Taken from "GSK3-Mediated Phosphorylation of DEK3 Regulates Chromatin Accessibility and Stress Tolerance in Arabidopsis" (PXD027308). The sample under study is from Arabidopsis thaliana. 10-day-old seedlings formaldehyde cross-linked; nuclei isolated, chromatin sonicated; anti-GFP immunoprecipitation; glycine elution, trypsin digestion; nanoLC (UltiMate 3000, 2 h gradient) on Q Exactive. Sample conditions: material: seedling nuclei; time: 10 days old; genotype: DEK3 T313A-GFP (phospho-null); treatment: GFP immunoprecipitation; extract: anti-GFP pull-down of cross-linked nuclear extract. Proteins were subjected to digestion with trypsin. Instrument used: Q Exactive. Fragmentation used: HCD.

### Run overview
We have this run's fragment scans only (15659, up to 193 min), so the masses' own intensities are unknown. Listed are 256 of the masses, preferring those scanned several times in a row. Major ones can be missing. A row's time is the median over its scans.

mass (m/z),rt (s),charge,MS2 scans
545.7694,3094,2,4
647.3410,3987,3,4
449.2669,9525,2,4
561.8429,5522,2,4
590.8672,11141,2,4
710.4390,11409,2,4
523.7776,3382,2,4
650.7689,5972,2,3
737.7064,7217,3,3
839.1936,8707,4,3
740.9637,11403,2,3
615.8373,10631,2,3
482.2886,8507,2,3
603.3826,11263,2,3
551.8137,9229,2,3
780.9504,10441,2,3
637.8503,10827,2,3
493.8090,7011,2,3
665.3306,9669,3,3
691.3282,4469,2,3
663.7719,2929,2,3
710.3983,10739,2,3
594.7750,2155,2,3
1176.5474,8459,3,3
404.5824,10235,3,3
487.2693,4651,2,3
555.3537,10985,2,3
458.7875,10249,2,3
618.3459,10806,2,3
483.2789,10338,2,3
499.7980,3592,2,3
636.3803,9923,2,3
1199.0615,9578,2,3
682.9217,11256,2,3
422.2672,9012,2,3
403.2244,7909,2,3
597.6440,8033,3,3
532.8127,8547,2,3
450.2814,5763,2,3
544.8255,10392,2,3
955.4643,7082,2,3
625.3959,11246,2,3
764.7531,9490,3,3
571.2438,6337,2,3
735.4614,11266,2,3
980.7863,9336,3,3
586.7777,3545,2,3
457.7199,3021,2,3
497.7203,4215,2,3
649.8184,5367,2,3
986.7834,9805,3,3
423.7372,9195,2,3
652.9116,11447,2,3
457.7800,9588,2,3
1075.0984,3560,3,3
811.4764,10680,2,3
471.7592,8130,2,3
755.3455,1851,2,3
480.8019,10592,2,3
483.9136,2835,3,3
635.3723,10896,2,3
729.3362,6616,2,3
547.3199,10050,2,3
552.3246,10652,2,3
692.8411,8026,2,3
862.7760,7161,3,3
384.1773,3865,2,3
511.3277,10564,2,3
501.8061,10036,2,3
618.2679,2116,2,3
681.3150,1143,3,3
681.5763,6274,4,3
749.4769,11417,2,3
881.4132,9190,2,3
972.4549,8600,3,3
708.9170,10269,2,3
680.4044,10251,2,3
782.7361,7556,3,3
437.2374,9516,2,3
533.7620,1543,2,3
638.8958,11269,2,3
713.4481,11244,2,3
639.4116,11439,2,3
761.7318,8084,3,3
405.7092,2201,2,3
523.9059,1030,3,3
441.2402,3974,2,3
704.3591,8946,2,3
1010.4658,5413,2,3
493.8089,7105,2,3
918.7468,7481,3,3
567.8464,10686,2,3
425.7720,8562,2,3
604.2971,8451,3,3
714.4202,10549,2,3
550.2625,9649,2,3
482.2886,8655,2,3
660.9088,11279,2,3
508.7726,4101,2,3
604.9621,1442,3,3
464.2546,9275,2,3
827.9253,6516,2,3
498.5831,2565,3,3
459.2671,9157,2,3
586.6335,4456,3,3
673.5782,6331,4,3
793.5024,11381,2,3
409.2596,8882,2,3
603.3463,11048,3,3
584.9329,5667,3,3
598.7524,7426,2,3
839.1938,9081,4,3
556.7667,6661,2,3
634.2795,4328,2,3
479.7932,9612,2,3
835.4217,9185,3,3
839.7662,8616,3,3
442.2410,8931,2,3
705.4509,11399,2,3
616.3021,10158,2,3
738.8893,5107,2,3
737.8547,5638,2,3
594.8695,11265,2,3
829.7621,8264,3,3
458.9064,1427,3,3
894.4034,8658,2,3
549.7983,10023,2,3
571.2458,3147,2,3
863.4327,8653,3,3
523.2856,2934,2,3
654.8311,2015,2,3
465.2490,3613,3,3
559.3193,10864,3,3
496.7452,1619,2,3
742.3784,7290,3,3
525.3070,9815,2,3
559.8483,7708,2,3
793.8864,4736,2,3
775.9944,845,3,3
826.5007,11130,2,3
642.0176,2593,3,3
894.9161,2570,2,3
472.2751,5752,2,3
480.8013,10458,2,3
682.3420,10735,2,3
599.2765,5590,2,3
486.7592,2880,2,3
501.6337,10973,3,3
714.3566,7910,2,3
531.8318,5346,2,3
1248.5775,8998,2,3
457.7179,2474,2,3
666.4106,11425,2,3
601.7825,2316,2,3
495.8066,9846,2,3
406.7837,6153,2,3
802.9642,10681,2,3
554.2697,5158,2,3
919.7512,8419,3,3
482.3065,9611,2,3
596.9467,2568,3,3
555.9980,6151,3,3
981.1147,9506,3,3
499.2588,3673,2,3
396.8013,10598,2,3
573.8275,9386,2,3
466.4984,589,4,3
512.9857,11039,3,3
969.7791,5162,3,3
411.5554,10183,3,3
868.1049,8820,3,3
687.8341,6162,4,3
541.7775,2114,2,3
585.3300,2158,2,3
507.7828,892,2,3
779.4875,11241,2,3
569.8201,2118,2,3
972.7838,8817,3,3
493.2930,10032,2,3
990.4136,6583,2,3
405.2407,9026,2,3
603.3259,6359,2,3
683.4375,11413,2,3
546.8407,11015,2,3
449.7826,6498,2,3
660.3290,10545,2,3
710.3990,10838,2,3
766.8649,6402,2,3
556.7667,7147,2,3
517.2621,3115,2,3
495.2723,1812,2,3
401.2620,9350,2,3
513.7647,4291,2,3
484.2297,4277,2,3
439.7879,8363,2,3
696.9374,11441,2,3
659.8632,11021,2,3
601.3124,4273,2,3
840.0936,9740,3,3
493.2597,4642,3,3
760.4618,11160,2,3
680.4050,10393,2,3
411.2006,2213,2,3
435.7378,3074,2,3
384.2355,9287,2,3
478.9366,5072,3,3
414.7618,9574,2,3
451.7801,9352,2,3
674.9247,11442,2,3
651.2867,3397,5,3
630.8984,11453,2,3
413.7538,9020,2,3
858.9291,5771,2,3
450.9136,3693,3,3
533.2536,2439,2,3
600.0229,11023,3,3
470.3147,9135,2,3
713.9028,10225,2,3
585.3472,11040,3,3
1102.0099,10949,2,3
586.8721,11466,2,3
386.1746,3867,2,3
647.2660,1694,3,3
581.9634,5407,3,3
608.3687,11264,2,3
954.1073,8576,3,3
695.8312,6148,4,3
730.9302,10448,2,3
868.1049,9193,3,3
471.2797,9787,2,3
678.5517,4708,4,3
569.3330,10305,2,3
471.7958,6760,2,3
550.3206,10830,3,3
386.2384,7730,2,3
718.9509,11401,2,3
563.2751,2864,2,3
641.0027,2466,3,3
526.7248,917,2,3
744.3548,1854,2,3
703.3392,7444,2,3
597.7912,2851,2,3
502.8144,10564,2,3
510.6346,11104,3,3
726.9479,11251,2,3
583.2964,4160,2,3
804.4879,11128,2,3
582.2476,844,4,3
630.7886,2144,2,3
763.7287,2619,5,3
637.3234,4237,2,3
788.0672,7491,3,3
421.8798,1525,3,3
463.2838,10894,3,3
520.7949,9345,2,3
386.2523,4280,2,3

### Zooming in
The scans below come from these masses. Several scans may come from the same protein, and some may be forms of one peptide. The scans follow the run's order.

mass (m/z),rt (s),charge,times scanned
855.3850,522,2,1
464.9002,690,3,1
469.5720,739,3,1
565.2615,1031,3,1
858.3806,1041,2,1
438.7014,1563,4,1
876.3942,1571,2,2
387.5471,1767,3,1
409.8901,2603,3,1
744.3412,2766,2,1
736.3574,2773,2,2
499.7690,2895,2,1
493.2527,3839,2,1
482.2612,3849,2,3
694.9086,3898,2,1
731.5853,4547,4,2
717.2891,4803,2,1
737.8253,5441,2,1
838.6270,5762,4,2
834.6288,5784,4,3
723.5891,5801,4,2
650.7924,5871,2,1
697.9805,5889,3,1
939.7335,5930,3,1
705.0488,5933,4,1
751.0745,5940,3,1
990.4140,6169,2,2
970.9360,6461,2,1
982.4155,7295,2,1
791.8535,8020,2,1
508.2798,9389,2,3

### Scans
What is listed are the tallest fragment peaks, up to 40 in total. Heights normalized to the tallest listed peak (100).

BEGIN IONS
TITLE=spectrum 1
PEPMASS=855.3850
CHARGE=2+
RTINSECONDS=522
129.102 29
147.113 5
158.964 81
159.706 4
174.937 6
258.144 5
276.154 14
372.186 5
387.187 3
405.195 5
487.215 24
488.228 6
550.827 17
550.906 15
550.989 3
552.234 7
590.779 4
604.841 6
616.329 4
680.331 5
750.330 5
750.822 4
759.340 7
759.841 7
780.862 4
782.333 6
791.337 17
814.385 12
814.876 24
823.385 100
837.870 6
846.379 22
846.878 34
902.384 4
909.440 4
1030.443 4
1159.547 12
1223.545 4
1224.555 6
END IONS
Possible peptides:
#1 KNEDNAETQKM(+15.99)EEK - confident, 99%
Source protein: DEK domain-containing chromatin-associated protein 3 (DEK3, Q9SUA1)
Annotation:
y1-H2O	129.10
y1	147.11
y2-H2O	258.14
y2	276.15
b3	372.19
y3-H2O	387.19
y3	405.20
b4	487.22
y4	552.23
y5-CH4SO	616.33
y5	680.33
y13-CH4SO(2+)	759.34
y13-CH4SO(2+) isotope	759.84
b13(2+)	782.33
y13(2+)	791.34
prec-CH4SO(2+)	823.39
prec-H2O(2+)	846.38
prec-NH3(2+)	846.88
b8	902.38
y7	909.44
b9	1030.44
y10	1223.55

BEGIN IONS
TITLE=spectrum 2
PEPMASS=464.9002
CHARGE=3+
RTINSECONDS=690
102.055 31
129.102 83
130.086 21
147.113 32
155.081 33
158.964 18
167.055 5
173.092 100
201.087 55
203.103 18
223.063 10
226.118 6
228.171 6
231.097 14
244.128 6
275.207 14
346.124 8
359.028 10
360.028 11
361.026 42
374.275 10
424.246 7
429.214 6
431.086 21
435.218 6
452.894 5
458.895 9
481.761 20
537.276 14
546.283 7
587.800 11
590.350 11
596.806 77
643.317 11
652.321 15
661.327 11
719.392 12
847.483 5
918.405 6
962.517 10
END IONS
Possible peptides:
#1 AETEDKESEVKK - confident, 99%
Source protein: DEK domain-containing chromatin-associated protein 3 (DEK3, Q9SUA1)
Annotation:
Imm-E	102.06
y1-H2O	129.10
y1-NH3	130.09
y1	147.11
a2	173.09
b2	201.09
int(ET-CO)	203.10
int(VK)	228.17
int(ET)	231.10
int(DK)	244.13
y2	275.21
int(TED)	346.12
y3	374.28
y7(2+)	424.25
prec-H2O(3+)	458.90
y8(2+)	481.76
y9-H2O(2+)	537.28
y9(2+)	546.28
y10-H2O(2+)	587.80
y5	590.35
y10(2+)	596.81
y11-H2O(2+)	652.32
y11(2+)	661.33
y6	719.39
y7	847.48
y8	962.52

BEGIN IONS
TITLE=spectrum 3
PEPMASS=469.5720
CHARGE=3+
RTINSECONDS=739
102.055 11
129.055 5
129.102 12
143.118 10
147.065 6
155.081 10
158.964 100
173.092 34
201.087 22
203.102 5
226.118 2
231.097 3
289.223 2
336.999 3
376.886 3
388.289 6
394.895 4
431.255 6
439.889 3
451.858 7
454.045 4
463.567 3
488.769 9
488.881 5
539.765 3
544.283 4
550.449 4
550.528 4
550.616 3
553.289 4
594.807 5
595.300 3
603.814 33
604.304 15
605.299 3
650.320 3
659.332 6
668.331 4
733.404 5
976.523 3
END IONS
Compared with scan 2, this peptide measures about 14.02 Da heavier. Shared peaks include that scan's b2. Moved by the same mass, divided by the ion's charge: that scan's y2 to 289.22, y3 to 388.29, y6 to 733.40, y7(2+) to 431.26, y8 to 976.52.
Possible peptides:
#1 AETEDKESEVK(+14.02)K - leaning, 80%
#2 AETEDKESEVKK(+14.02) - doubtful, 10%
Source protein: DEK domain-containing chromatin-associated protein 3 (DEK3, Q9SUA1)
Annotation under the best match:
Imm-E	102.06
y1-H2O	129.10
a2	173.09
b2	201.09
y2	289.22
y3	388.29
y7(2+)	431.26
prec-H2O(3+)	463.57
y8(2+)	488.77
y9-H2O(2+)	544.28
y9(2+)	553.29
y10-H2O(2+)	594.81
y10-NH3(2+)	595.30
y10(2+)	603.81
y11-H2O(2+)	659.33
y11(2+)	668.33
y6	733.40
y8	976.52

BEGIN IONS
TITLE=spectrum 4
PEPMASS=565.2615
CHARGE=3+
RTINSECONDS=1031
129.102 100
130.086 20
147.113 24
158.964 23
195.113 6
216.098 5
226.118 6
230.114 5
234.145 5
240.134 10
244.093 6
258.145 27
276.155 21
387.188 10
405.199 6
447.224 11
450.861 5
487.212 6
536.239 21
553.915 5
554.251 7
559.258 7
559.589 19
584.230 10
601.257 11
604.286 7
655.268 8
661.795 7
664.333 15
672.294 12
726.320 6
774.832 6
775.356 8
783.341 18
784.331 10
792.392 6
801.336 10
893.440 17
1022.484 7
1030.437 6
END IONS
Against scan 1, this peptide measures about 15.99 Da lighter. Recurring here: scan 1's b4, b9, y1, y2 and y3. Shifted by that mass, divided by the ion's charge: that scan's y4 to 536.24, y5 to 664.33, y7 to 893.44, y13(2+) to 783.34.
Possible peptides:
#1 KNEDNAETQKMEEK - confident, 99%
Source protein: DEK domain-containing chromatin-associated protein 3 (DEK3, Q9SUA1)
Annotation:
y1-H2O	129.10
y1-NH3	130.09
y1	147.11
int(NE-CO)	216.10
b2-NH3	226.12
int(TQ)	230.11
int(NE)	244.09
y2-H2O	258.15
y2	276.16
y3-H2O	387.19
y3	405.20
y7(2+)	447.22
b4	487.21
y4	536.24
prec-H2O(3+)	559.26
prec-NH3(3+)	559.59
b5-NH3	584.23
b5	601.26
y10(2+)	604.29
b6-NH3	655.27
y11(2+)	661.80
y5	664.33
b6	672.29
y12(2+)	726.32
y13-NH3(2+)	774.83
y13(2+)	783.34
y6	792.39
b7	801.34
y7	893.44
y8	1022.48
b9	1030.44

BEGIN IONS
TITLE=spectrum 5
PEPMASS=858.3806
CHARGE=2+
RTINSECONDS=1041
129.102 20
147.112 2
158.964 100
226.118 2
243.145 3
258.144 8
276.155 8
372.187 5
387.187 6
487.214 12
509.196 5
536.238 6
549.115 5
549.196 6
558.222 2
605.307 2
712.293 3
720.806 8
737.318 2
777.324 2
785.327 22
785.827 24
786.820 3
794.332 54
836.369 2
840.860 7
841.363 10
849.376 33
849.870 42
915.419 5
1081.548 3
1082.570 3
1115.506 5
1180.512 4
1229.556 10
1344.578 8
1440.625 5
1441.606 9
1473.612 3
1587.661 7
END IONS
Compared with scan 4, this peptide measures about 21.98 Da heavier. Recurring here: scan 4's b4, y1, y2 and y4. Moved by the same mass, divided by the ion's charge: scan 4's y12(2+) to 737.32, y13(2+) to 794.33.
Possible peptides:
#1 KNEDNAETQKMEEK, carrying a sodium ion in place of a proton (+21.982 Da) at an undetermined site - fairly confident, 90%
Source protein: DEK domain-containing chromatin-associated protein 3 (DEK3, Q9SUA1)
Annotation:
y1-H2O	129.10
y1	147.11
b2-NH3	226.12
b2	243.15
y2-H2O	258.14
y2	276.16
b3	372.19
y3-H2O	387.19
b4	487.21
y4	536.24
b12-NH3(2+)	712.29
b12(2+)	720.81
y12(2+)	737.32
b13(2+)	785.33
y13-NH3(2+)	785.83
y13(2+)	794.33
prec-H2O(2+)	849.38
prec-NH3(2+)	849.87
y9	1115.51
b10	1180.51
y10	1229.56
y11	1344.58
y12	1473.61
y13	1587.66

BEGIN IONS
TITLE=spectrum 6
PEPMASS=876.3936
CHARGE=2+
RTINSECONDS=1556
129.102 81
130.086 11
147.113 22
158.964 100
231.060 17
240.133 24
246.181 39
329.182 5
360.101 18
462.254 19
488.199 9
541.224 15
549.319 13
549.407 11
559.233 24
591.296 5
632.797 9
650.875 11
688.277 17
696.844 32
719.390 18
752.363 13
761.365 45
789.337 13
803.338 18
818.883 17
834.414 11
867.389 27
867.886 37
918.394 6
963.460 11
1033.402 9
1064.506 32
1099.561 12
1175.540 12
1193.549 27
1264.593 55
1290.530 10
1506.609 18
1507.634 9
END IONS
Possible peptides:
#1 DDEKAETEDKESEVK - confident, 99%
Source protein: DEK domain-containing chromatin-associated protein 3 (DEK3, Q9SUA1)
Annotation:
y1-H2O	129.10
y1-NH3	130.09
y1	147.11
b2	231.06
y2	246.18
int(EKA)	329.18
b3	360.10
y4	462.25
b4	488.20
b5-H2O	541.22
b5	559.23
y5	591.30
y11(2+)	632.80
b6	688.28
y12(2+)	696.84
y6	719.39
y13-H2O(2+)	752.36
y13(2+)	761.37
b14(2+)	803.34
y14(2+)	818.88
y7	834.41
prec-H2O(2+)	867.39
prec-NH3(2+)	867.89
y8	963.46
b9	1033.40
y9	1064.51
y10-H2O	1175.54
y10	1193.55
y11	1264.59
b11	1290.53
b13	1506.61

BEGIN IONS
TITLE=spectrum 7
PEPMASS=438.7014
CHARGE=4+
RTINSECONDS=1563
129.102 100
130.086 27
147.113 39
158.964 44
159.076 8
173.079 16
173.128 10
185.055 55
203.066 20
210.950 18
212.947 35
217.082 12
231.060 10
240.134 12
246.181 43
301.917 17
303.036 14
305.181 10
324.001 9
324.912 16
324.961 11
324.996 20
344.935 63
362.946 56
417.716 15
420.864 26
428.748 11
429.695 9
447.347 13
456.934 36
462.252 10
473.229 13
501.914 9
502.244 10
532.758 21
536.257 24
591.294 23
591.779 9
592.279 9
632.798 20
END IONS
The same neutral mass as scan 6, at another charge and at about the same time. Shared peaks include that scan's b2, y1, y2, y4, y5 and y11(2+).
Possible peptides:
#1 DDEKAETEDKESEVK - confident, 99%
Source protein: DEK domain-containing chromatin-associated protein 3 (DEK3, Q9SUA1)
Annotation:
y1-H2O	129.10
y1-NH3	130.09
y1	147.11
a2	203.07
b2	231.06
y2	246.18
y7(2+)	417.72
y4	462.25
y8-H2O(2+)	473.23
y9(2+)	532.76
y5	591.29
y11(2+)	632.80

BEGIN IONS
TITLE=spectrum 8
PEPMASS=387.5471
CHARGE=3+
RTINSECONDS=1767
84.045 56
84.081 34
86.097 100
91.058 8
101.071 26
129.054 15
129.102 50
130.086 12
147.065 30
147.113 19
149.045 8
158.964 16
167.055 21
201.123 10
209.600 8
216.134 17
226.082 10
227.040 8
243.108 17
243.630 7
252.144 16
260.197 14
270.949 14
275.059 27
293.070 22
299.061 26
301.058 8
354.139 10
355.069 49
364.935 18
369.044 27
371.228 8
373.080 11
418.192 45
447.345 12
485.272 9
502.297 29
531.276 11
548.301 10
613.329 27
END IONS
Possible peptides:
#1 SKSDLQNQLK - confident, 99%
Source protein: Large ribosomal subunit protein uL29z (RPL35A, Q9SF53)
Annotation:
Imm-Q-NH3	84.05
Imm-K-NH3	84.08
Imm-L/I	86.10
Imm-Q	101.07
y1-H2O	129.10
y1-NH3	130.09
y1	147.11
b4(2+)	209.60
b2	216.13
y2	260.20
y3-NH3	371.23
b4	418.19
y4-NH3	485.27
y4	502.30
b5	531.28
y5-NH3	613.33

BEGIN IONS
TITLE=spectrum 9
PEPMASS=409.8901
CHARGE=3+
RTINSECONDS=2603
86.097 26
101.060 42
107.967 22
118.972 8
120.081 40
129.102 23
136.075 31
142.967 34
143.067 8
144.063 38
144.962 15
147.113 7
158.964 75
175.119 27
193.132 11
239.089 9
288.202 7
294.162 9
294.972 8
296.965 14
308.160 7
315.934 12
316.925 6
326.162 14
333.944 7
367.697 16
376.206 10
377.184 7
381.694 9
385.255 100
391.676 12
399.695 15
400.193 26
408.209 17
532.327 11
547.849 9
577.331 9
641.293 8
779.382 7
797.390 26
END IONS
Possible peptides:
#1 KKEM(+15.99)YFPIR - confident, 99%
Source protein: Large ribosomal subunit protein uL29z (RPL35A, Q9SF53) (or a close relative)
Annotation:
Imm-L/I	86.10
Imm-F	120.08
b2(2+)	129.10
Imm-Y	136.08
y1	175.12
y3(2+)	193.13
y2	288.20
y3	385.26
y4	532.33

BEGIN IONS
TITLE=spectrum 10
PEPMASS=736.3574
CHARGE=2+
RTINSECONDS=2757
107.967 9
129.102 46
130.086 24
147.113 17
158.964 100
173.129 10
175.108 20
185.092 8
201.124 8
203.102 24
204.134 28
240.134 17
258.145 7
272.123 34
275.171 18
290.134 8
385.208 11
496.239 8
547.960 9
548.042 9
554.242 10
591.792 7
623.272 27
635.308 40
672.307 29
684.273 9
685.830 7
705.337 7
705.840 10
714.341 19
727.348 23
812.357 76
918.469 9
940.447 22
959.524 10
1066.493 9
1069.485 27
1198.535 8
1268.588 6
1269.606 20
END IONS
Possible peptides:
#1 TTSLEKPSEAMAGK and a sodium ion in place of a proton (+21.982 Da), position not fixed by the fragments - fairly confident, 90%
Source protein: DEK domain-containing chromatin-associated protein 3 (DEK3, Q9SUA1)
Annotation:
y1-H2O	129.10
y1-NH3	130.09
y1	147.11
int(SL-CO)	173.13
a2	175.11
b2-H2O	185.09
int(SL)	201.12
b2	203.10
y2	204.13
y3-NH3	258.15
b3-H2O	272.12
y3	275.17
b3	290.13
b4-H2O	385.21
y11(2+)	591.79
y12(2+)	635.31
y13(2+)	685.83
prec-H2O(2+)	727.35
y8	812.36
y9	940.45
b10	1066.49
y10	1069.49
b12	1268.59
y12	1269.61

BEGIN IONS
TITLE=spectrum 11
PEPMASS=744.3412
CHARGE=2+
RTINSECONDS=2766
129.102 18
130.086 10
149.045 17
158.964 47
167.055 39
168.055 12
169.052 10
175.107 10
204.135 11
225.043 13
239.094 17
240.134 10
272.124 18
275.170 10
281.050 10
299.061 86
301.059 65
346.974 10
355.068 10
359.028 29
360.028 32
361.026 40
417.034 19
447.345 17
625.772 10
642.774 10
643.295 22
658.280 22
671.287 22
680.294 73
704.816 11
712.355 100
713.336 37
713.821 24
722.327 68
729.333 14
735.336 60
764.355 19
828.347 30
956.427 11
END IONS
Possible peptides:
#1 TTSLEKPSEAMAGK with a calcium ion in place of two protons (+37.947 Da); the site is not settled - tentative, 40%
Source protein: DEK domain-containing chromatin-associated protein 3 (DEK3, Q9SUA1), if the peptide is right
Annotation:
y1-H2O	129.10
y1-NH3	130.09
a2	175.11
y2	204.14
b3-H2O	272.12
y3	275.17
b12(2+)	642.77
y12(2+)	643.30
b13(2+)	671.29
prec-H2O(2+)	735.34
y9	956.43

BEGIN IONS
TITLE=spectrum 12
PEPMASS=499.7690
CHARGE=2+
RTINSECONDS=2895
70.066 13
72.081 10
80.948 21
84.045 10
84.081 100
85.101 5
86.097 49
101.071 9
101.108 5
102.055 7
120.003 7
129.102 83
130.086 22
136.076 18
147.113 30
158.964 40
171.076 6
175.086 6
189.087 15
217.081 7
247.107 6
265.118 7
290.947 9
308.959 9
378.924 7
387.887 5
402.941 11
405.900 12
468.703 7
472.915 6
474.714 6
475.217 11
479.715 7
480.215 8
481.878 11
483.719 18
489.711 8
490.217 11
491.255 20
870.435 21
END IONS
Possible peptides:
#1 KGYW(+15.99)TSLK - doubtful, 35%
Source protein: Large ribosomal subunit protein bL32c (rpl32, P61847), if the peptide is right
Annotation:
Imm-K-NH3	84.08
Imm-L/I	86.10
a1	101.11
y1-H2O	129.10
y1-NH3	130.09
Imm-Y	136.08
y1	147.11
prec-NH3(2+)	491.26
y7	870.44

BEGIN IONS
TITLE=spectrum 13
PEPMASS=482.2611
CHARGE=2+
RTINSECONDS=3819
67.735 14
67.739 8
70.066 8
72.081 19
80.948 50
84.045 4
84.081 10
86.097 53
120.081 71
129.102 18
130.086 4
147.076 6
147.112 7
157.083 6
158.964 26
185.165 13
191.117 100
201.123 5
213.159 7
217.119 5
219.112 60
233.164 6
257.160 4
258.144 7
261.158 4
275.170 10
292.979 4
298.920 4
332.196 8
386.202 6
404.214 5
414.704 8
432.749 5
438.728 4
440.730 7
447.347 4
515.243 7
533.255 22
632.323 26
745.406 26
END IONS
Possible peptides:
#1 AFLVEEQK - confident, 99%
Source protein: Large ribosomal subunit protein eL34z (RPL34A, Q42351) (or a close relative)
Annotation:
Imm-V	72.08
Imm-E-H2O	84.05
Imm-K-NH3	84.08
Imm-L/I	86.10
Imm-F	120.08
y1-H2O	129.10
y1-NH3	130.09
y1	147.11
int(LV-CO)	185.17
a2	191.12
int(LV)	213.16
b2	219.11
int(FL-CO)	233.16
y2-H2O	257.16
y2-NH3	258.14
int(FL)	261.16
y2	275.17
b3	332.20
y3-H2O	386.20
y3	404.21
y4-H2O	515.24
y4	533.26
y5	632.32
y6	745.41

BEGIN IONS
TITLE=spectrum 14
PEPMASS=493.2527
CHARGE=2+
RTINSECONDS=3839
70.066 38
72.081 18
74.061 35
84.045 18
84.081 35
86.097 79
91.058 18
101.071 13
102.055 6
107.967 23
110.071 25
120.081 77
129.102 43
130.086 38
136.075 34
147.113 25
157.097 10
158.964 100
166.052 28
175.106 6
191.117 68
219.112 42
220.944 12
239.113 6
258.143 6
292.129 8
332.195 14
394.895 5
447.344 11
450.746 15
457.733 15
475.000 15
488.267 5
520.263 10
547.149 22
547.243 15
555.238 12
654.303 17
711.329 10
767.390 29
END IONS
Against scan 13, the neutral mass is about 21.98 Da heavier. Recurring here: scan 13's b2, b3 and y1. Moved by the same mass: scan 13's y4 to 555.24, y5 to 654.30, y6 to 767.39.
Possible peptides:
#1 AFLVEEQK with a sodium ion in place of a proton (+21.982 Da) (unlocalised) - fairly confident, 90%
Source protein: Large ribosomal subunit protein eL34z (RPL34A, Q42351) (or a close relative)
Annotation:
Imm-V	72.08
Imm-E-H2O	84.05
Imm-K-NH3	84.08
Imm-L/I	86.10
Imm-Q	101.07
Imm-E	102.06
Imm-F	120.08
y1-H2O	129.10
y1-NH3	130.09
y1	147.11
a2	191.12
b2	219.11
y2-NH3	258.14
b3	332.20
y7(2+)	457.73
y4	555.24
y5	654.30
b6	711.33
y6	767.39

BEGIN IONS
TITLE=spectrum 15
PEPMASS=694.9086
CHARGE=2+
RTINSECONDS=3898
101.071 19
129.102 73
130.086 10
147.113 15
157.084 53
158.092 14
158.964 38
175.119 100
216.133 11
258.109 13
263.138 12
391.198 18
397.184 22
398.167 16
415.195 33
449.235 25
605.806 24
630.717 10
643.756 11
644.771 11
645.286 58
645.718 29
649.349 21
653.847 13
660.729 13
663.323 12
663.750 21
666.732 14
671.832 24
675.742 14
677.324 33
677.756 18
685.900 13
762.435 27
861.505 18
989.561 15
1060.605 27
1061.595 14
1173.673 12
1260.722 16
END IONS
Possible peptides:
#1 KSIAQVLTVSSQK - confident, 99%
Source protein: Large ribosomal subunit protein uL29z (RPL35A, Q9SF53) (or a close relative)
Annotation:
Imm-Q	101.07
y1-H2O	129.10
y1-NH3	130.09
y1	147.11
b2	216.13
y4	449.24
y6	649.35
prec-H2O(2+)	685.90
y7	762.44
y8	861.51
y9	989.56
y10	1060.61
y11	1173.67
y12	1260.72

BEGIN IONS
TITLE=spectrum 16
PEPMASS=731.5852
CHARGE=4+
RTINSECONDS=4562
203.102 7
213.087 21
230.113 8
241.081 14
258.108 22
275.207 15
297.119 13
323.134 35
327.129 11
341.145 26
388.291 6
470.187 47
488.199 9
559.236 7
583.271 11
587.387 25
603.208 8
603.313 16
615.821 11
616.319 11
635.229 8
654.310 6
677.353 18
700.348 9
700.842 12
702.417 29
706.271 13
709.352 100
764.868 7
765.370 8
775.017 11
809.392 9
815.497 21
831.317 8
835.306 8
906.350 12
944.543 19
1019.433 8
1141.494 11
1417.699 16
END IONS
Possible peptides:
#1 ETQELAKDEDM(+15.99)AEPDNM(+15.99)EIDAQIKK - fairly confident, 90%
Source protein: DEK domain-containing chromatin-associated protein 3 (DEK3, Q9SUA1)
Annotation:
a2	203.10
b2-H2O	213.09
int(TQ)	230.11
int(QE)	258.11
y2	275.21
int(PDN)	327.13
b3-H2O	341.15
y3	388.29
b4-H2O	470.19
b4	488.20
b5-H2O	583.27
y5	587.39
int(PDNM(+15.99)E)	603.21
y10(2+)	603.31
b6-H2O	654.31
y12-CH4SO(2+)	677.35
y12-H2O(2+)	700.35
y12-NH3(2+)	700.84
y6	702.42
y12(2+)	709.35
y13-H2O(2+)	764.87
y13-H2O(2+) isotope	765.37
y20(3+)	775.02
y14(2+)	809.39
y7	815.50
y8	944.54
b10-H2O	1141.49
y12	1417.70

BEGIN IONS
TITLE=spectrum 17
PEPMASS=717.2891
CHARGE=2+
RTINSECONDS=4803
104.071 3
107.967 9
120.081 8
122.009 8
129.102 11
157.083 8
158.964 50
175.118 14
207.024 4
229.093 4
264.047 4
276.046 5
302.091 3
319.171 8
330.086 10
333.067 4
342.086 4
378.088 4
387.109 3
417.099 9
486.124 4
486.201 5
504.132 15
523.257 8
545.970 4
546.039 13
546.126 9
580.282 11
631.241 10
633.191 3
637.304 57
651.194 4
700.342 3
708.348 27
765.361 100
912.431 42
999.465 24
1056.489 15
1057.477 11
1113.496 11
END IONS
Possible peptides:
#1 C[+45.9877]GGGGGSFGAGGGFGSR - fairly confident, 90%
Annotation:
Imm-F	120.08
a1	122.01
y1	175.12
b2	207.02
int(GGGG)	229.09
b3	264.05
y3	319.17
b5	378.09
b6-H2O	417.10
b7-H2O	504.13
y5	523.26
y6	580.28
y7	637.30
b8-H2O	651.19
y8	708.35
y9	765.36
y10	912.43
y11	999.47
y12	1056.49
y13	1113.50

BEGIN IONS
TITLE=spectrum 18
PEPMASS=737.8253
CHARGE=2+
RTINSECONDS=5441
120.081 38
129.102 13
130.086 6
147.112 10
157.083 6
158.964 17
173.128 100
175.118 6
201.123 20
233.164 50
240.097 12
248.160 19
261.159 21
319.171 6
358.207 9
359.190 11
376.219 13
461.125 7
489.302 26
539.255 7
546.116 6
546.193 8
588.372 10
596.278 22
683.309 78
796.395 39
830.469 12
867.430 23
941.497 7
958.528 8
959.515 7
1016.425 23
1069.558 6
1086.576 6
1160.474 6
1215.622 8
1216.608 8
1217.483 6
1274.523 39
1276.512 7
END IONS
Possible peptides:
#1 SIGGGSC[+45.9877]AISGGYGSR - fairly confident, 90%
Annotation:
a2	173.13
y1	175.12
b2	201.12
y3	319.17
y5	539.26
y6	596.28
y7	683.31
y8	796.40
y9	867.43
y10	1016.43
y12	1160.47
y14	1274.52

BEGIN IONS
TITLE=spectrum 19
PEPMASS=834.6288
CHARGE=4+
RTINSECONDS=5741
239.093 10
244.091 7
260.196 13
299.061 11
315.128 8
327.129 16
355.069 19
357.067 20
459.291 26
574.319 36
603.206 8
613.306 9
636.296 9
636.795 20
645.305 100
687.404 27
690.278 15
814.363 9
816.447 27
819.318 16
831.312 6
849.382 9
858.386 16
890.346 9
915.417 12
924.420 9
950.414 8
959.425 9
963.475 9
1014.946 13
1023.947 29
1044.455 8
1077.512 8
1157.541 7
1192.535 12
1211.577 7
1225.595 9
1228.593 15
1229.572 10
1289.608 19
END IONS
Possible peptides:
#1 ENAGGKETQELAKDEDMAEPDNM(+15.99)EIDAQIK - confident, 99%
Source protein: DEK domain-containing chromatin-associated protein 3 (DEK3, Q9SUA1)
Annotation:
b2	244.09
y2	260.20
b3	315.13
int(PDN)	327.13
y4	459.29
y5	574.32
int(PDNM(+15.99)E)	603.21
y11-CH4SO(2+)	613.31
y11-H2O(2+)	636.30
y11-NH3(2+)	636.80
y11(2+)	645.31
y6	687.40
y7	816.45
b16-H2O(2+)	849.38
b16(2+)	858.39
b9	915.42
b18-H2O(2+)	950.41
b18(2+)	959.43
y8	963.48
b19-H2O(2+)	1014.95
b19(2+)	1023.95
b10	1044.46
y9	1077.51
b11	1157.54
y10	1192.54
y11-CH4SO	1225.60
b12	1228.59
y11	1289.61

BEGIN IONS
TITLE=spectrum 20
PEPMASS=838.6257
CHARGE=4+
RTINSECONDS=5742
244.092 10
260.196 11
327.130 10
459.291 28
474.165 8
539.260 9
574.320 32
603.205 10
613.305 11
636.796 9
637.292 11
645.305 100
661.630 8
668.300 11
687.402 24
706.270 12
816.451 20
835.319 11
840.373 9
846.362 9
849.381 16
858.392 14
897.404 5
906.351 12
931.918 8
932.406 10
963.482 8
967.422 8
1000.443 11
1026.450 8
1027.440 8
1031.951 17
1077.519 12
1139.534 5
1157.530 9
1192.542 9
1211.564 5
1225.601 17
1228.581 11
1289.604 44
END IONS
Against scan 19, this peptide measures about 15.99 Da heavier. The peaks in common include that scan's y5, y6, y7, y8, y9, y10, y11 and y11(2+). Shifted by that mass, divided by the ion's charge: scan 19's b18(2+) to 967.42, b19(2+) to 1031.95.
Possible peptides:
#1 ENAGGKETQELAKDEDM(+15.99)AEPDNM(+15.99)EIDAQIK - confident, 99%
Source protein: DEK domain-containing chromatin-associated protein 3 (DEK3, Q9SUA1)
Annotation:
b2	244.09
y2	260.20
int(PDN)	327.13
y4	459.29
int(PDNM(+15.99))	474.17
y9(2+)	539.26
y5	574.32
int(PDNM(+15.99)E)	603.21
y11-CH4SO(2+)	613.31
y11-NH3(2+)	636.80
y11-NH3(2+) isotope	637.29
y11(2+)	645.31
b7-H2O	668.30
y6	687.40
y7	816.45
b16-H2O(2+)	849.38
b16(2+)	858.39
b9-H2O	897.40
b17(2+)	931.92
y24(3+)	932.41
y8	963.48
b18(2+)	967.42
b10-H2O	1026.45
b10-NH3	1027.44
b19(2+)	1031.95
y9	1077.52
b11-H2O	1139.53
b11	1157.53
y10	1192.54
b12-NH3	1211.56
y11-CH4SO	1225.60
b12	1228.58
y11	1289.60

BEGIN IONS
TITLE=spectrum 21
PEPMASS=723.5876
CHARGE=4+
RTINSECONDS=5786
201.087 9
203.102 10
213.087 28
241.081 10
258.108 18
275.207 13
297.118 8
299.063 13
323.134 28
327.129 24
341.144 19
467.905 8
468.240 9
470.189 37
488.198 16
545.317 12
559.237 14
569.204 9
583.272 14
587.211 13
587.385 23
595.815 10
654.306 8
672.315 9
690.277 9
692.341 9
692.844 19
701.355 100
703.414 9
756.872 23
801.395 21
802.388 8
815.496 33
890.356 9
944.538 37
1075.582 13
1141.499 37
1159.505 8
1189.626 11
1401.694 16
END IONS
Compared with scan 16, this peptide measures about 31.99 Da lighter. Recurring here: scan 16's b4, y2, y5, y7 and y8.
Possible peptides:
#1 ETQELAKDEDMAEPDNMEIDAQIKK - fairly confident, 90%
Source protein: DEK domain-containing chromatin-associated protein 3 (DEK3, Q9SUA1)
Annotation:
int(AE)	201.09
a2	203.10
b2-H2O	213.09
int(QE)	258.11
y2	275.21
int(PDN)	327.13
b3-H2O	341.14
y12(3+)	467.91
y12(3+) isotope	468.24
b4-H2O	470.19
b4	488.20
b5-H2O	583.27
int(PDNME)	587.21
y5	587.39
b6-H2O	654.31
b6	672.32
y12-H2O(2+)	692.34
y12-NH3(2+)	692.84
y12(2+)	701.36
y13-H2O(2+)	756.87
y14(2+)	801.40
y7	815.50
y8	944.54
y9	1075.58
b10-H2O	1141.50
b10	1159.51
y10	1189.63
y12	1401.69

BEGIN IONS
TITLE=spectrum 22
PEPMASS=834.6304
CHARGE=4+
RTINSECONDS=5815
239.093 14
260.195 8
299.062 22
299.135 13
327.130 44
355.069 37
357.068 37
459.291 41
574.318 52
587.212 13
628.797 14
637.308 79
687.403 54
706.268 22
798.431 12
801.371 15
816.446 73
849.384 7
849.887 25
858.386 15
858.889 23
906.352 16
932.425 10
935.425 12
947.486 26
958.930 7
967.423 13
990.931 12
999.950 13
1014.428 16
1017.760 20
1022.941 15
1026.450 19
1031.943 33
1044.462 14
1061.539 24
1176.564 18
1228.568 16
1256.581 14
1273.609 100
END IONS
The same precursor as scan 19. A modification may sit on another residue here, which would move the fragments between the two sites. Recurring here: scan 19's b10, b12, b16(2+), y2, y4, y5, y6 and y7.
Possible peptides:
#1 ENAGGKETQELAKDEDM(+15.99)AEPDNMEIDAQIK - fairly confident, 90%
Source protein: DEK domain-containing chromatin-associated protein 3 (DEK3, Q9SUA1)
Annotation:
y2	260.20
int(PDN)	327.13
y4	459.29
y5	574.32
int(PDNME)	587.21
y11-NH3(2+)	628.80
y11(2+)	637.31
y6	687.40
y7-H2O	798.43
y7	816.45
b16-H2O(2+)	849.38
b16-NH3(2+)	849.89
b16(2+)	858.39
b16(2+) isotope	858.89
y8	947.49
b18(2+)	967.42
b19-H2O(2+)	1022.94
b10-H2O	1026.45
b19(2+)	1031.94
b10	1044.46
y9	1061.54
y10	1176.56
b12	1228.57
y11-NH3	1256.58
y11	1273.61

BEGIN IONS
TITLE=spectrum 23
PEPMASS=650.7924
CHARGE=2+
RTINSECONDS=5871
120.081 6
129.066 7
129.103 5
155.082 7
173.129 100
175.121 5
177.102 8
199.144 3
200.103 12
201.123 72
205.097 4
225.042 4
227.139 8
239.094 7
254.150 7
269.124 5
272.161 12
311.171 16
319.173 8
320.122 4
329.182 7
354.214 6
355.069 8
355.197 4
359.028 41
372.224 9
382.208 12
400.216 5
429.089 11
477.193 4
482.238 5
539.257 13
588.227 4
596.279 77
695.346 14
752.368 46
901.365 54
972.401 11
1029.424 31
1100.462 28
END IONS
Possible peptides:
#1 SLAGAC[+45.9877]GVGGYGSR - fairly confident, 90%
Annotation:
int(AG)	129.07
a2	173.13
y1	175.12
int(AGA)	200.10
b2	201.12
b3-H2O	254.15
b3	272.16
b4-H2O	311.17
y3	319.17
b4	329.18
a5	372.22
b5-H2O	382.21
b5	400.22
y4	482.24
y5	539.26
b7-H2O	588.23
y6	596.28
y7	695.35
y8	752.37
y9	901.37
y10	972.40
y11	1029.42
y12	1100.46

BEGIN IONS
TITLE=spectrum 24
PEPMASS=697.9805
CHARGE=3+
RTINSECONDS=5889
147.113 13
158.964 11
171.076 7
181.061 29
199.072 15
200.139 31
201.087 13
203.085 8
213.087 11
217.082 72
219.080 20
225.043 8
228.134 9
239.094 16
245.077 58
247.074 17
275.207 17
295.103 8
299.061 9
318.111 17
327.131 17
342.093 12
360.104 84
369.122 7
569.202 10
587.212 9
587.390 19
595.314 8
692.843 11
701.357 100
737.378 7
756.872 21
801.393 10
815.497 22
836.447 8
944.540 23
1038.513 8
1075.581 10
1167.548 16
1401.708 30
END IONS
Against scan 21, the neutral mass is about 799.40 Da lighter. Shared peaks include that scan's y2, y5, y7, y8, y9, y12, y12(2+) and y14(2+). Shifted by that mass: that scan's b10 to 360.10 (b3 here).
Possible peptides:
#1 DEDMAEPDNMEIDAQIKK - confident, 99%
Source protein: DEK domain-containing chromatin-associated protein 3 (DEK3, Q9SUA1)
Annotation:
y1	147.11
int(AE)	201.09
int(MA)	203.09
int(PD)	213.09
a2	217.08
int(DM-CO)	219.08
b2	245.08
int(DM)	247.07
y2	275.21
int(DMA)	318.11
int(PDN)	327.13
b3-H2O	342.09
b3	360.10
int(PDNME)	587.21
y5	587.39
y10(2+)	595.31
y12-NH3(2+)	692.84
y12(2+)	701.36
y13-H2O(2+)	756.87
y14(2+)	801.39
y7	815.50
y8	944.54
y9	1075.58
y12	1401.71

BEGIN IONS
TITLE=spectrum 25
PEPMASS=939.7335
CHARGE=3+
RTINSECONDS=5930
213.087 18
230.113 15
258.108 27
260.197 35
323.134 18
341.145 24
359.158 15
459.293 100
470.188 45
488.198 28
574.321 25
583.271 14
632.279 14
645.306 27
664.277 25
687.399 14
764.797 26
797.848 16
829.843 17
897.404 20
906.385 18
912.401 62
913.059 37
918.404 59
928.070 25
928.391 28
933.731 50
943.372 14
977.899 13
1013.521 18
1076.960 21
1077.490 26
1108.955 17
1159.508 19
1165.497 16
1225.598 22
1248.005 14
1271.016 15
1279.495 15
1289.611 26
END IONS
Possible peptides: no peptide assigned

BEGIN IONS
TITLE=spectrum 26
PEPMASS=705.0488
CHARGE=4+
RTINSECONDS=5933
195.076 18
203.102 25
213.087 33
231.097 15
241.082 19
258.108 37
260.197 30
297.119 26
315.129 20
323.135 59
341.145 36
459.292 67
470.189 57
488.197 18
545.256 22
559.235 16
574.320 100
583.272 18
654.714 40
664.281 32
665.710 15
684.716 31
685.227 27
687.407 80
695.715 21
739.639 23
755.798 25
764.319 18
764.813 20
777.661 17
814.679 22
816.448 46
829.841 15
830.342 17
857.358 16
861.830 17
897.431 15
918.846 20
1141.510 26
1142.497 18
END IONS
Possible peptides:
#1 ETQELAKDEDMAEPDNM(+15.99)EIDAQIK, carrying a calcium ion in place of two protons (+37.947 Da) at an undetermined site - doubtful, 35%
Source protein: DEK domain-containing chromatin-associated protein 3 (DEK3, Q9SUA1), if the peptide is right
Annotation:
a2	203.10
b2-H2O	213.09
b2	231.10
int(QE)	258.11
y2	260.20
int(DAQ)	315.13
b3-H2O	341.15
y4	459.29
b4-H2O	470.19
b4	488.20
y5	574.32
b5-H2O	583.27
y11(2+)	664.28
y6	687.41
y19(3+)	739.64
y13-NH3(2+)	755.80
y13(2+)	764.32
y7	816.45
y14(2+)	829.84
y14(2+) isotope	830.34
b15-H2O(2+)	861.83
b8-H2O	897.43
b16-H2O(2+)	918.85
b10-H2O	1141.51
b10-NH3	1142.50

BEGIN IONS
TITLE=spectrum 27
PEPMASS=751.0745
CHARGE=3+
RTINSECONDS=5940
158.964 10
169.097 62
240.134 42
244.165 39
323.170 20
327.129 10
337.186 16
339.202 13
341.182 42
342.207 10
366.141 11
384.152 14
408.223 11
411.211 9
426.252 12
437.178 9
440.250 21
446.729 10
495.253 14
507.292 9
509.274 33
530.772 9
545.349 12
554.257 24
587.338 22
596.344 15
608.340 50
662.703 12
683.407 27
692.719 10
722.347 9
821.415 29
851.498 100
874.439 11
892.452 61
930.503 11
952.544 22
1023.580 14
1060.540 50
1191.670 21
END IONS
Possible peptides:
#1 GPGGDVAPVAAPAPAATPAPTAAVPK - fairly confident, 90%
Source protein: Large ribosomal subunit protein eL19x (RPL19A, Q9SRX2)
Annotation:
int(AP)	169.10
int(AAP)	240.13
y2	244.17
int(PGGD)	327.13
int(APAP)	337.19
int(APVA)	339.20
int(PAAT)	341.18
y7(2+)	342.21
b5-H2O	366.14
b5	384.15
int(PAPAA)	408.22
y9(2+)	426.25
int(PTAAV)	440.25
int(PVAAPA)	507.29
int(PAPAAT)	509.27
b7	554.26
y13-H2O(2+)	587.34
y13(2+)	596.34
y7	683.41
b10	821.42
y9	851.50
b11-H2O	874.44
b11	892.45
y10	952.54
y11	1023.58
b13	1060.54
y13	1191.67

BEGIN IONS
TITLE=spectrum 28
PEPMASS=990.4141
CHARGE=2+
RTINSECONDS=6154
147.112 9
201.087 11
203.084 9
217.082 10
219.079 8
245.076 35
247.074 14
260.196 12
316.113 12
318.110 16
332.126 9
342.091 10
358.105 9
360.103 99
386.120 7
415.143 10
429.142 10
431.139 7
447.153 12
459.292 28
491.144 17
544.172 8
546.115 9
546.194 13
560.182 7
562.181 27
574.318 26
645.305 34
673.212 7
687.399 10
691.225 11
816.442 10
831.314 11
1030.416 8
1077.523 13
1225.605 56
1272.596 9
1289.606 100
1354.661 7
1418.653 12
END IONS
Relative to scan 19, this peptide measures about 1355.67 Da lighter. The peaks in common include scan 19's y2, y4, y5, y6, y7, y9, y11 and y11(2+).
Possible peptides:
#1 DEDMAEPDNM(+15.99)EIDAQIK - confident, 99%
Source protein: DEK domain-containing chromatin-associated protein 3 (DEK3, Q9SUA1)
Annotation:
y1	147.11
int(AE)	201.09
int(MA)	203.08
a2	217.08
int(DM-CO)	219.08
b2	245.08
int(DM)	247.07
y2	260.20
int(DMA)	318.11
int(MAE)	332.13
b3-H2O	342.09
b3	360.10
int(EDMA)	447.15
y4	459.29
b4	491.14
b5-H2O	544.17
b5	562.18
y5	574.32
y11(2+)	645.31
b6-H2O	673.21
y6	687.40
b6	691.23
y7	816.44
y9	1077.52
y11-CH4SO	1225.61
y11	1289.61
y12	1418.65

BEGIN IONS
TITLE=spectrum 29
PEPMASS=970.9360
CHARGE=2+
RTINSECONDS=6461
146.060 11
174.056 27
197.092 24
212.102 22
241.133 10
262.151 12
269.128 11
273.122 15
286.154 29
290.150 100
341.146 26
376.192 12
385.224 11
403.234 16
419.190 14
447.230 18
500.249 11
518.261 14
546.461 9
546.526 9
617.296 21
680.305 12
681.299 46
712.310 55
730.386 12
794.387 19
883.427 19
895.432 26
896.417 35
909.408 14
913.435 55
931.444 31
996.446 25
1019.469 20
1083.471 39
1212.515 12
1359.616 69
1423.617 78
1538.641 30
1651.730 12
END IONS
Possible peptides:
#1 VW(+3.99)LDPNESSDISM(+15.99)ANSR - fairly confident, 85%
Source protein: Large ribosomal subunit protein eL19x (RPL19A, Q9SRX2)
Annotation:
int(PN)	212.10
y2	262.15
b2	290.15
int(PNE)	341.15
y3	376.19
b3-H2O	385.22
b3	403.23
int(W(+3.99)LD)	419.19
y4	447.23
b4-H2O	500.25
b4	518.26
y6-CH4SO	617.30
y6	681.30
y13(2+)	712.31
y7-CH4SO	730.39
y7	794.39
y8	909.41
y9	996.45
y10-CH4SO	1019.47
y10	1083.47
y11	1212.52
y13-CH4SO	1359.62
y13	1423.62
y14	1538.64
y15	1651.73

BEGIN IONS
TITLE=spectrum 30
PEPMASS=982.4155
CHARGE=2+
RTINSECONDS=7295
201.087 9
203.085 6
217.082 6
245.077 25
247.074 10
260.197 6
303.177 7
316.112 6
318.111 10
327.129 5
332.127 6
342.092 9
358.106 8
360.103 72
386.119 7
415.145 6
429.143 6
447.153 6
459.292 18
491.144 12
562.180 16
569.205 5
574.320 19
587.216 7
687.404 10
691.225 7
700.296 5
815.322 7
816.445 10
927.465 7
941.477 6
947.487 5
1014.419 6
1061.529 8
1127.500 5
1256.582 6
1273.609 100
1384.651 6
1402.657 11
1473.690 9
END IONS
Compared with scan 28, this peptide measures about 16.00 Da lighter. The peaks in common include that scan's b4, b5, b6, y2, y4, y5, y6 and y7. Shifted by that mass: scan 28's y9 to 1061.53, y11 to 1273.61, y12 to 1402.66.
Possible peptides:
#1 DEDMAEPDNMEIDAQIK - confident, 99%
Source protein: DEK domain-containing chromatin-associated protein 3 (DEK3, Q9SUA1)
Annotation:
int(AE)	201.09
int(MA)	203.09
a2	217.08
b2	245.08
int(DM)	247.07
y2	260.20
int(DMA)	318.11
int(PDN)	327.13
int(MAE)	332.13
b3-H2O	342.09
b3	360.10
int(EDMA)	447.15
y4	459.29
b4	491.14
b5	562.18
y5	574.32
int(PDNME)	587.22
y6	687.40
b6	691.23
int(PDNMEI)	700.30
y7	816.45
y8	947.49
y9	1061.53
y11-NH3	1256.58
y11	1273.61
y12-H2O	1384.65
y12	1402.66
y13	1473.69

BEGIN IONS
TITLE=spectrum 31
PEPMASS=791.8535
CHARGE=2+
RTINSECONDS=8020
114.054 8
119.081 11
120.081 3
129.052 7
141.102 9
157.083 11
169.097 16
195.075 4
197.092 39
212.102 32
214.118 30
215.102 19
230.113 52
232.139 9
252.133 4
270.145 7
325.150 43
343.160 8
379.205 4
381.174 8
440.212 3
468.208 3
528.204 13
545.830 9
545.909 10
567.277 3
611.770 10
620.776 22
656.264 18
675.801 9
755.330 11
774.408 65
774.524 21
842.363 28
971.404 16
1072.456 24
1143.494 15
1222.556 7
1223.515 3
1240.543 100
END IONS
Possible peptides:
#1 [+42.0106]-ATQPATESVQC[+45.9877]FGR - fairly confident, 90%
Source protein: Small ribosomal subunit protein uS9x (RPS16C, Q42340) (or a close relative)
Annotation:
b1	114.05
Imm-F	120.08
int(PA-CO)	141.10
int(PA)	169.10
b2-H2O	197.09
int(TQ-H2O)	212.10
b2	215.10
int(TQ)	230.11
y2	232.14
int(PAT-H2O)	252.13
int(PAT)	270.15
b3-H2O	325.15
b3	343.16
y3	379.21
b4	440.21
y4	528.20
y11-H2O(2+)	611.77
y11(2+)	620.78
y5	656.26
y12-H2O(2+)	675.80
y6	755.33
y7	842.36
y8	971.40
y9	1072.46
y10	1143.49
y11-NH3	1223.52
y11	1240.54

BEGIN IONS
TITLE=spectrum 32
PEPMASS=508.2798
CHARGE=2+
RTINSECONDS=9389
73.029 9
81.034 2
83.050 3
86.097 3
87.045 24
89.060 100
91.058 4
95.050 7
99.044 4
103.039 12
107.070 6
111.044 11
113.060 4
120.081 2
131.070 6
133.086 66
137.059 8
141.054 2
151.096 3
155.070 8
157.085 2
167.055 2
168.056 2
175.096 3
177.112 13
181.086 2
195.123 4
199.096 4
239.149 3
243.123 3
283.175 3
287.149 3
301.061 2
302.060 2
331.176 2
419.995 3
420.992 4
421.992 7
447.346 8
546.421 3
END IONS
Possible peptides: not identified

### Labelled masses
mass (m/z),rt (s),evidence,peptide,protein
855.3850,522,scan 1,KNEDNAETQKM(+15.99)EEK,DEK3
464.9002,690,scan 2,AETEDKESEVKK,DEK3
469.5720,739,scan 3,AETEDKESEVK(+14.02)K (site uncertain),DEK3
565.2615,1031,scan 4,KNEDNAETQKMEEK,DEK3
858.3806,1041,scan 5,KNEDNAETQKMEEK with a sodium ion in place of a proton (+21.982 Da) (unlocalised),DEK3
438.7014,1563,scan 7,DDEKAETEDKESEVK,DEK3
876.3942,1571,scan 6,DDEKAETEDKESEVK,DEK3
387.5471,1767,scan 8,SKSDLQNQLK,RPL35A
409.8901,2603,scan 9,KKEM(+15.99)YFPIR,RPL35A (or a close relative)
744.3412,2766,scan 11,"TTSLEKPSEAMAGK plus a calcium ion in place of two protons (+37.947 Da), site not determined (only a guess)","DEK3, if the peptide is right"
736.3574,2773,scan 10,TTSLEKPSEAMAGK with a sodium ion in place of a proton (+21.982 Da) (unlocalised),DEK3
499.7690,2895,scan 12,KGYW(+15.99)TSLK (only a guess),"rpl32, if the peptide is right"
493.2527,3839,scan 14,"AFLVEEQK plus a sodium ion in place of a proton (+21.982 Da), site not determined",RPL34A (or a close relative)
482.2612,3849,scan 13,AFLVEEQK,RPL34A (or a close relative)
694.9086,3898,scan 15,KSIAQVLTVSSQK,RPL35A (or a close relative)
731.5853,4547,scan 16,ETQELAKDEDM(+15.99)AEPDNM(+15.99)EIDAQIKK,DEK3
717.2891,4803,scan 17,C[+45.9877]GGGGGSFGAGGGFGSR,-
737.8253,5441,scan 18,SIGGGSC[+45.9877]AISGGYGSR,-
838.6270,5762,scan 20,ENAGGKETQELAKDEDM(+15.99)AEPDNM(+15.99)EIDAQIK,DEK3
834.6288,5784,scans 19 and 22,ENAGGKETQELAKDEDMAEPDNM(+15.99)EIDAQIK,DEK3
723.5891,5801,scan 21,ETQELAKDEDMAEPDNMEIDAQIKK,DEK3
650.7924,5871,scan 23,SLAGAC[+45.9877]GVGGYGSR,-
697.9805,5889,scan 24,DEDMAEPDNMEIDAQIKK,DEK3
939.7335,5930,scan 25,unassigned,-
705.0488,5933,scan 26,ETQELAKDEDMAEPDNM(+15.99)EIDAQIK + a calcium ion in place of two protons (+37.947 Da) (site open) (only a guess),"DEK3, if the peptide is right"
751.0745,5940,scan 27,GPGGDVAPVAAPAPAATPAPTAAVPK,RPL19A
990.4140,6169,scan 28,DEDMAEPDNM(+15.99)EIDAQIK,DEK3
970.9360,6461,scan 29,VW(+3.99)LDPNESSDISM(+15.99)ANSR,RPL19A
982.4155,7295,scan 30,DEDMAEPDNMEIDAQIK,DEK3
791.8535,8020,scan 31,[+42.0106]-ATQPATESVQC[+45.9877]FGR,RPS16C (or a close relative)
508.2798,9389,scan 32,unassigned,-

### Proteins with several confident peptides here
- Scans 1, 2, 3, 4, 5, 6, 7, 10, 16, 19, 20, 21, 22, 24, 28 and 30: 8 peptides of DEK domain-containing chromatin-associated protein 3 (DEK3, Q9SUA1). These scans cover residues 16-89 of its 763 residues. Scans 11 and 26 may belong here too.
- Scans 8, 9 and 15: 3 peptides of Large ribosomal subunit protein uL29z (RPL35A, Q9SF53). These scans cover residues 13-22, 52-64 and 109-117 of its 123 residues. 2 of the peptides could also come from a close relative.
- Scans 27 and 29: 2 peptides of Large ribosomal subunit protein eL19x (RPL19A, Q9SRX2). These scans cover residues 22-38 and 184-209 of its 214 residues.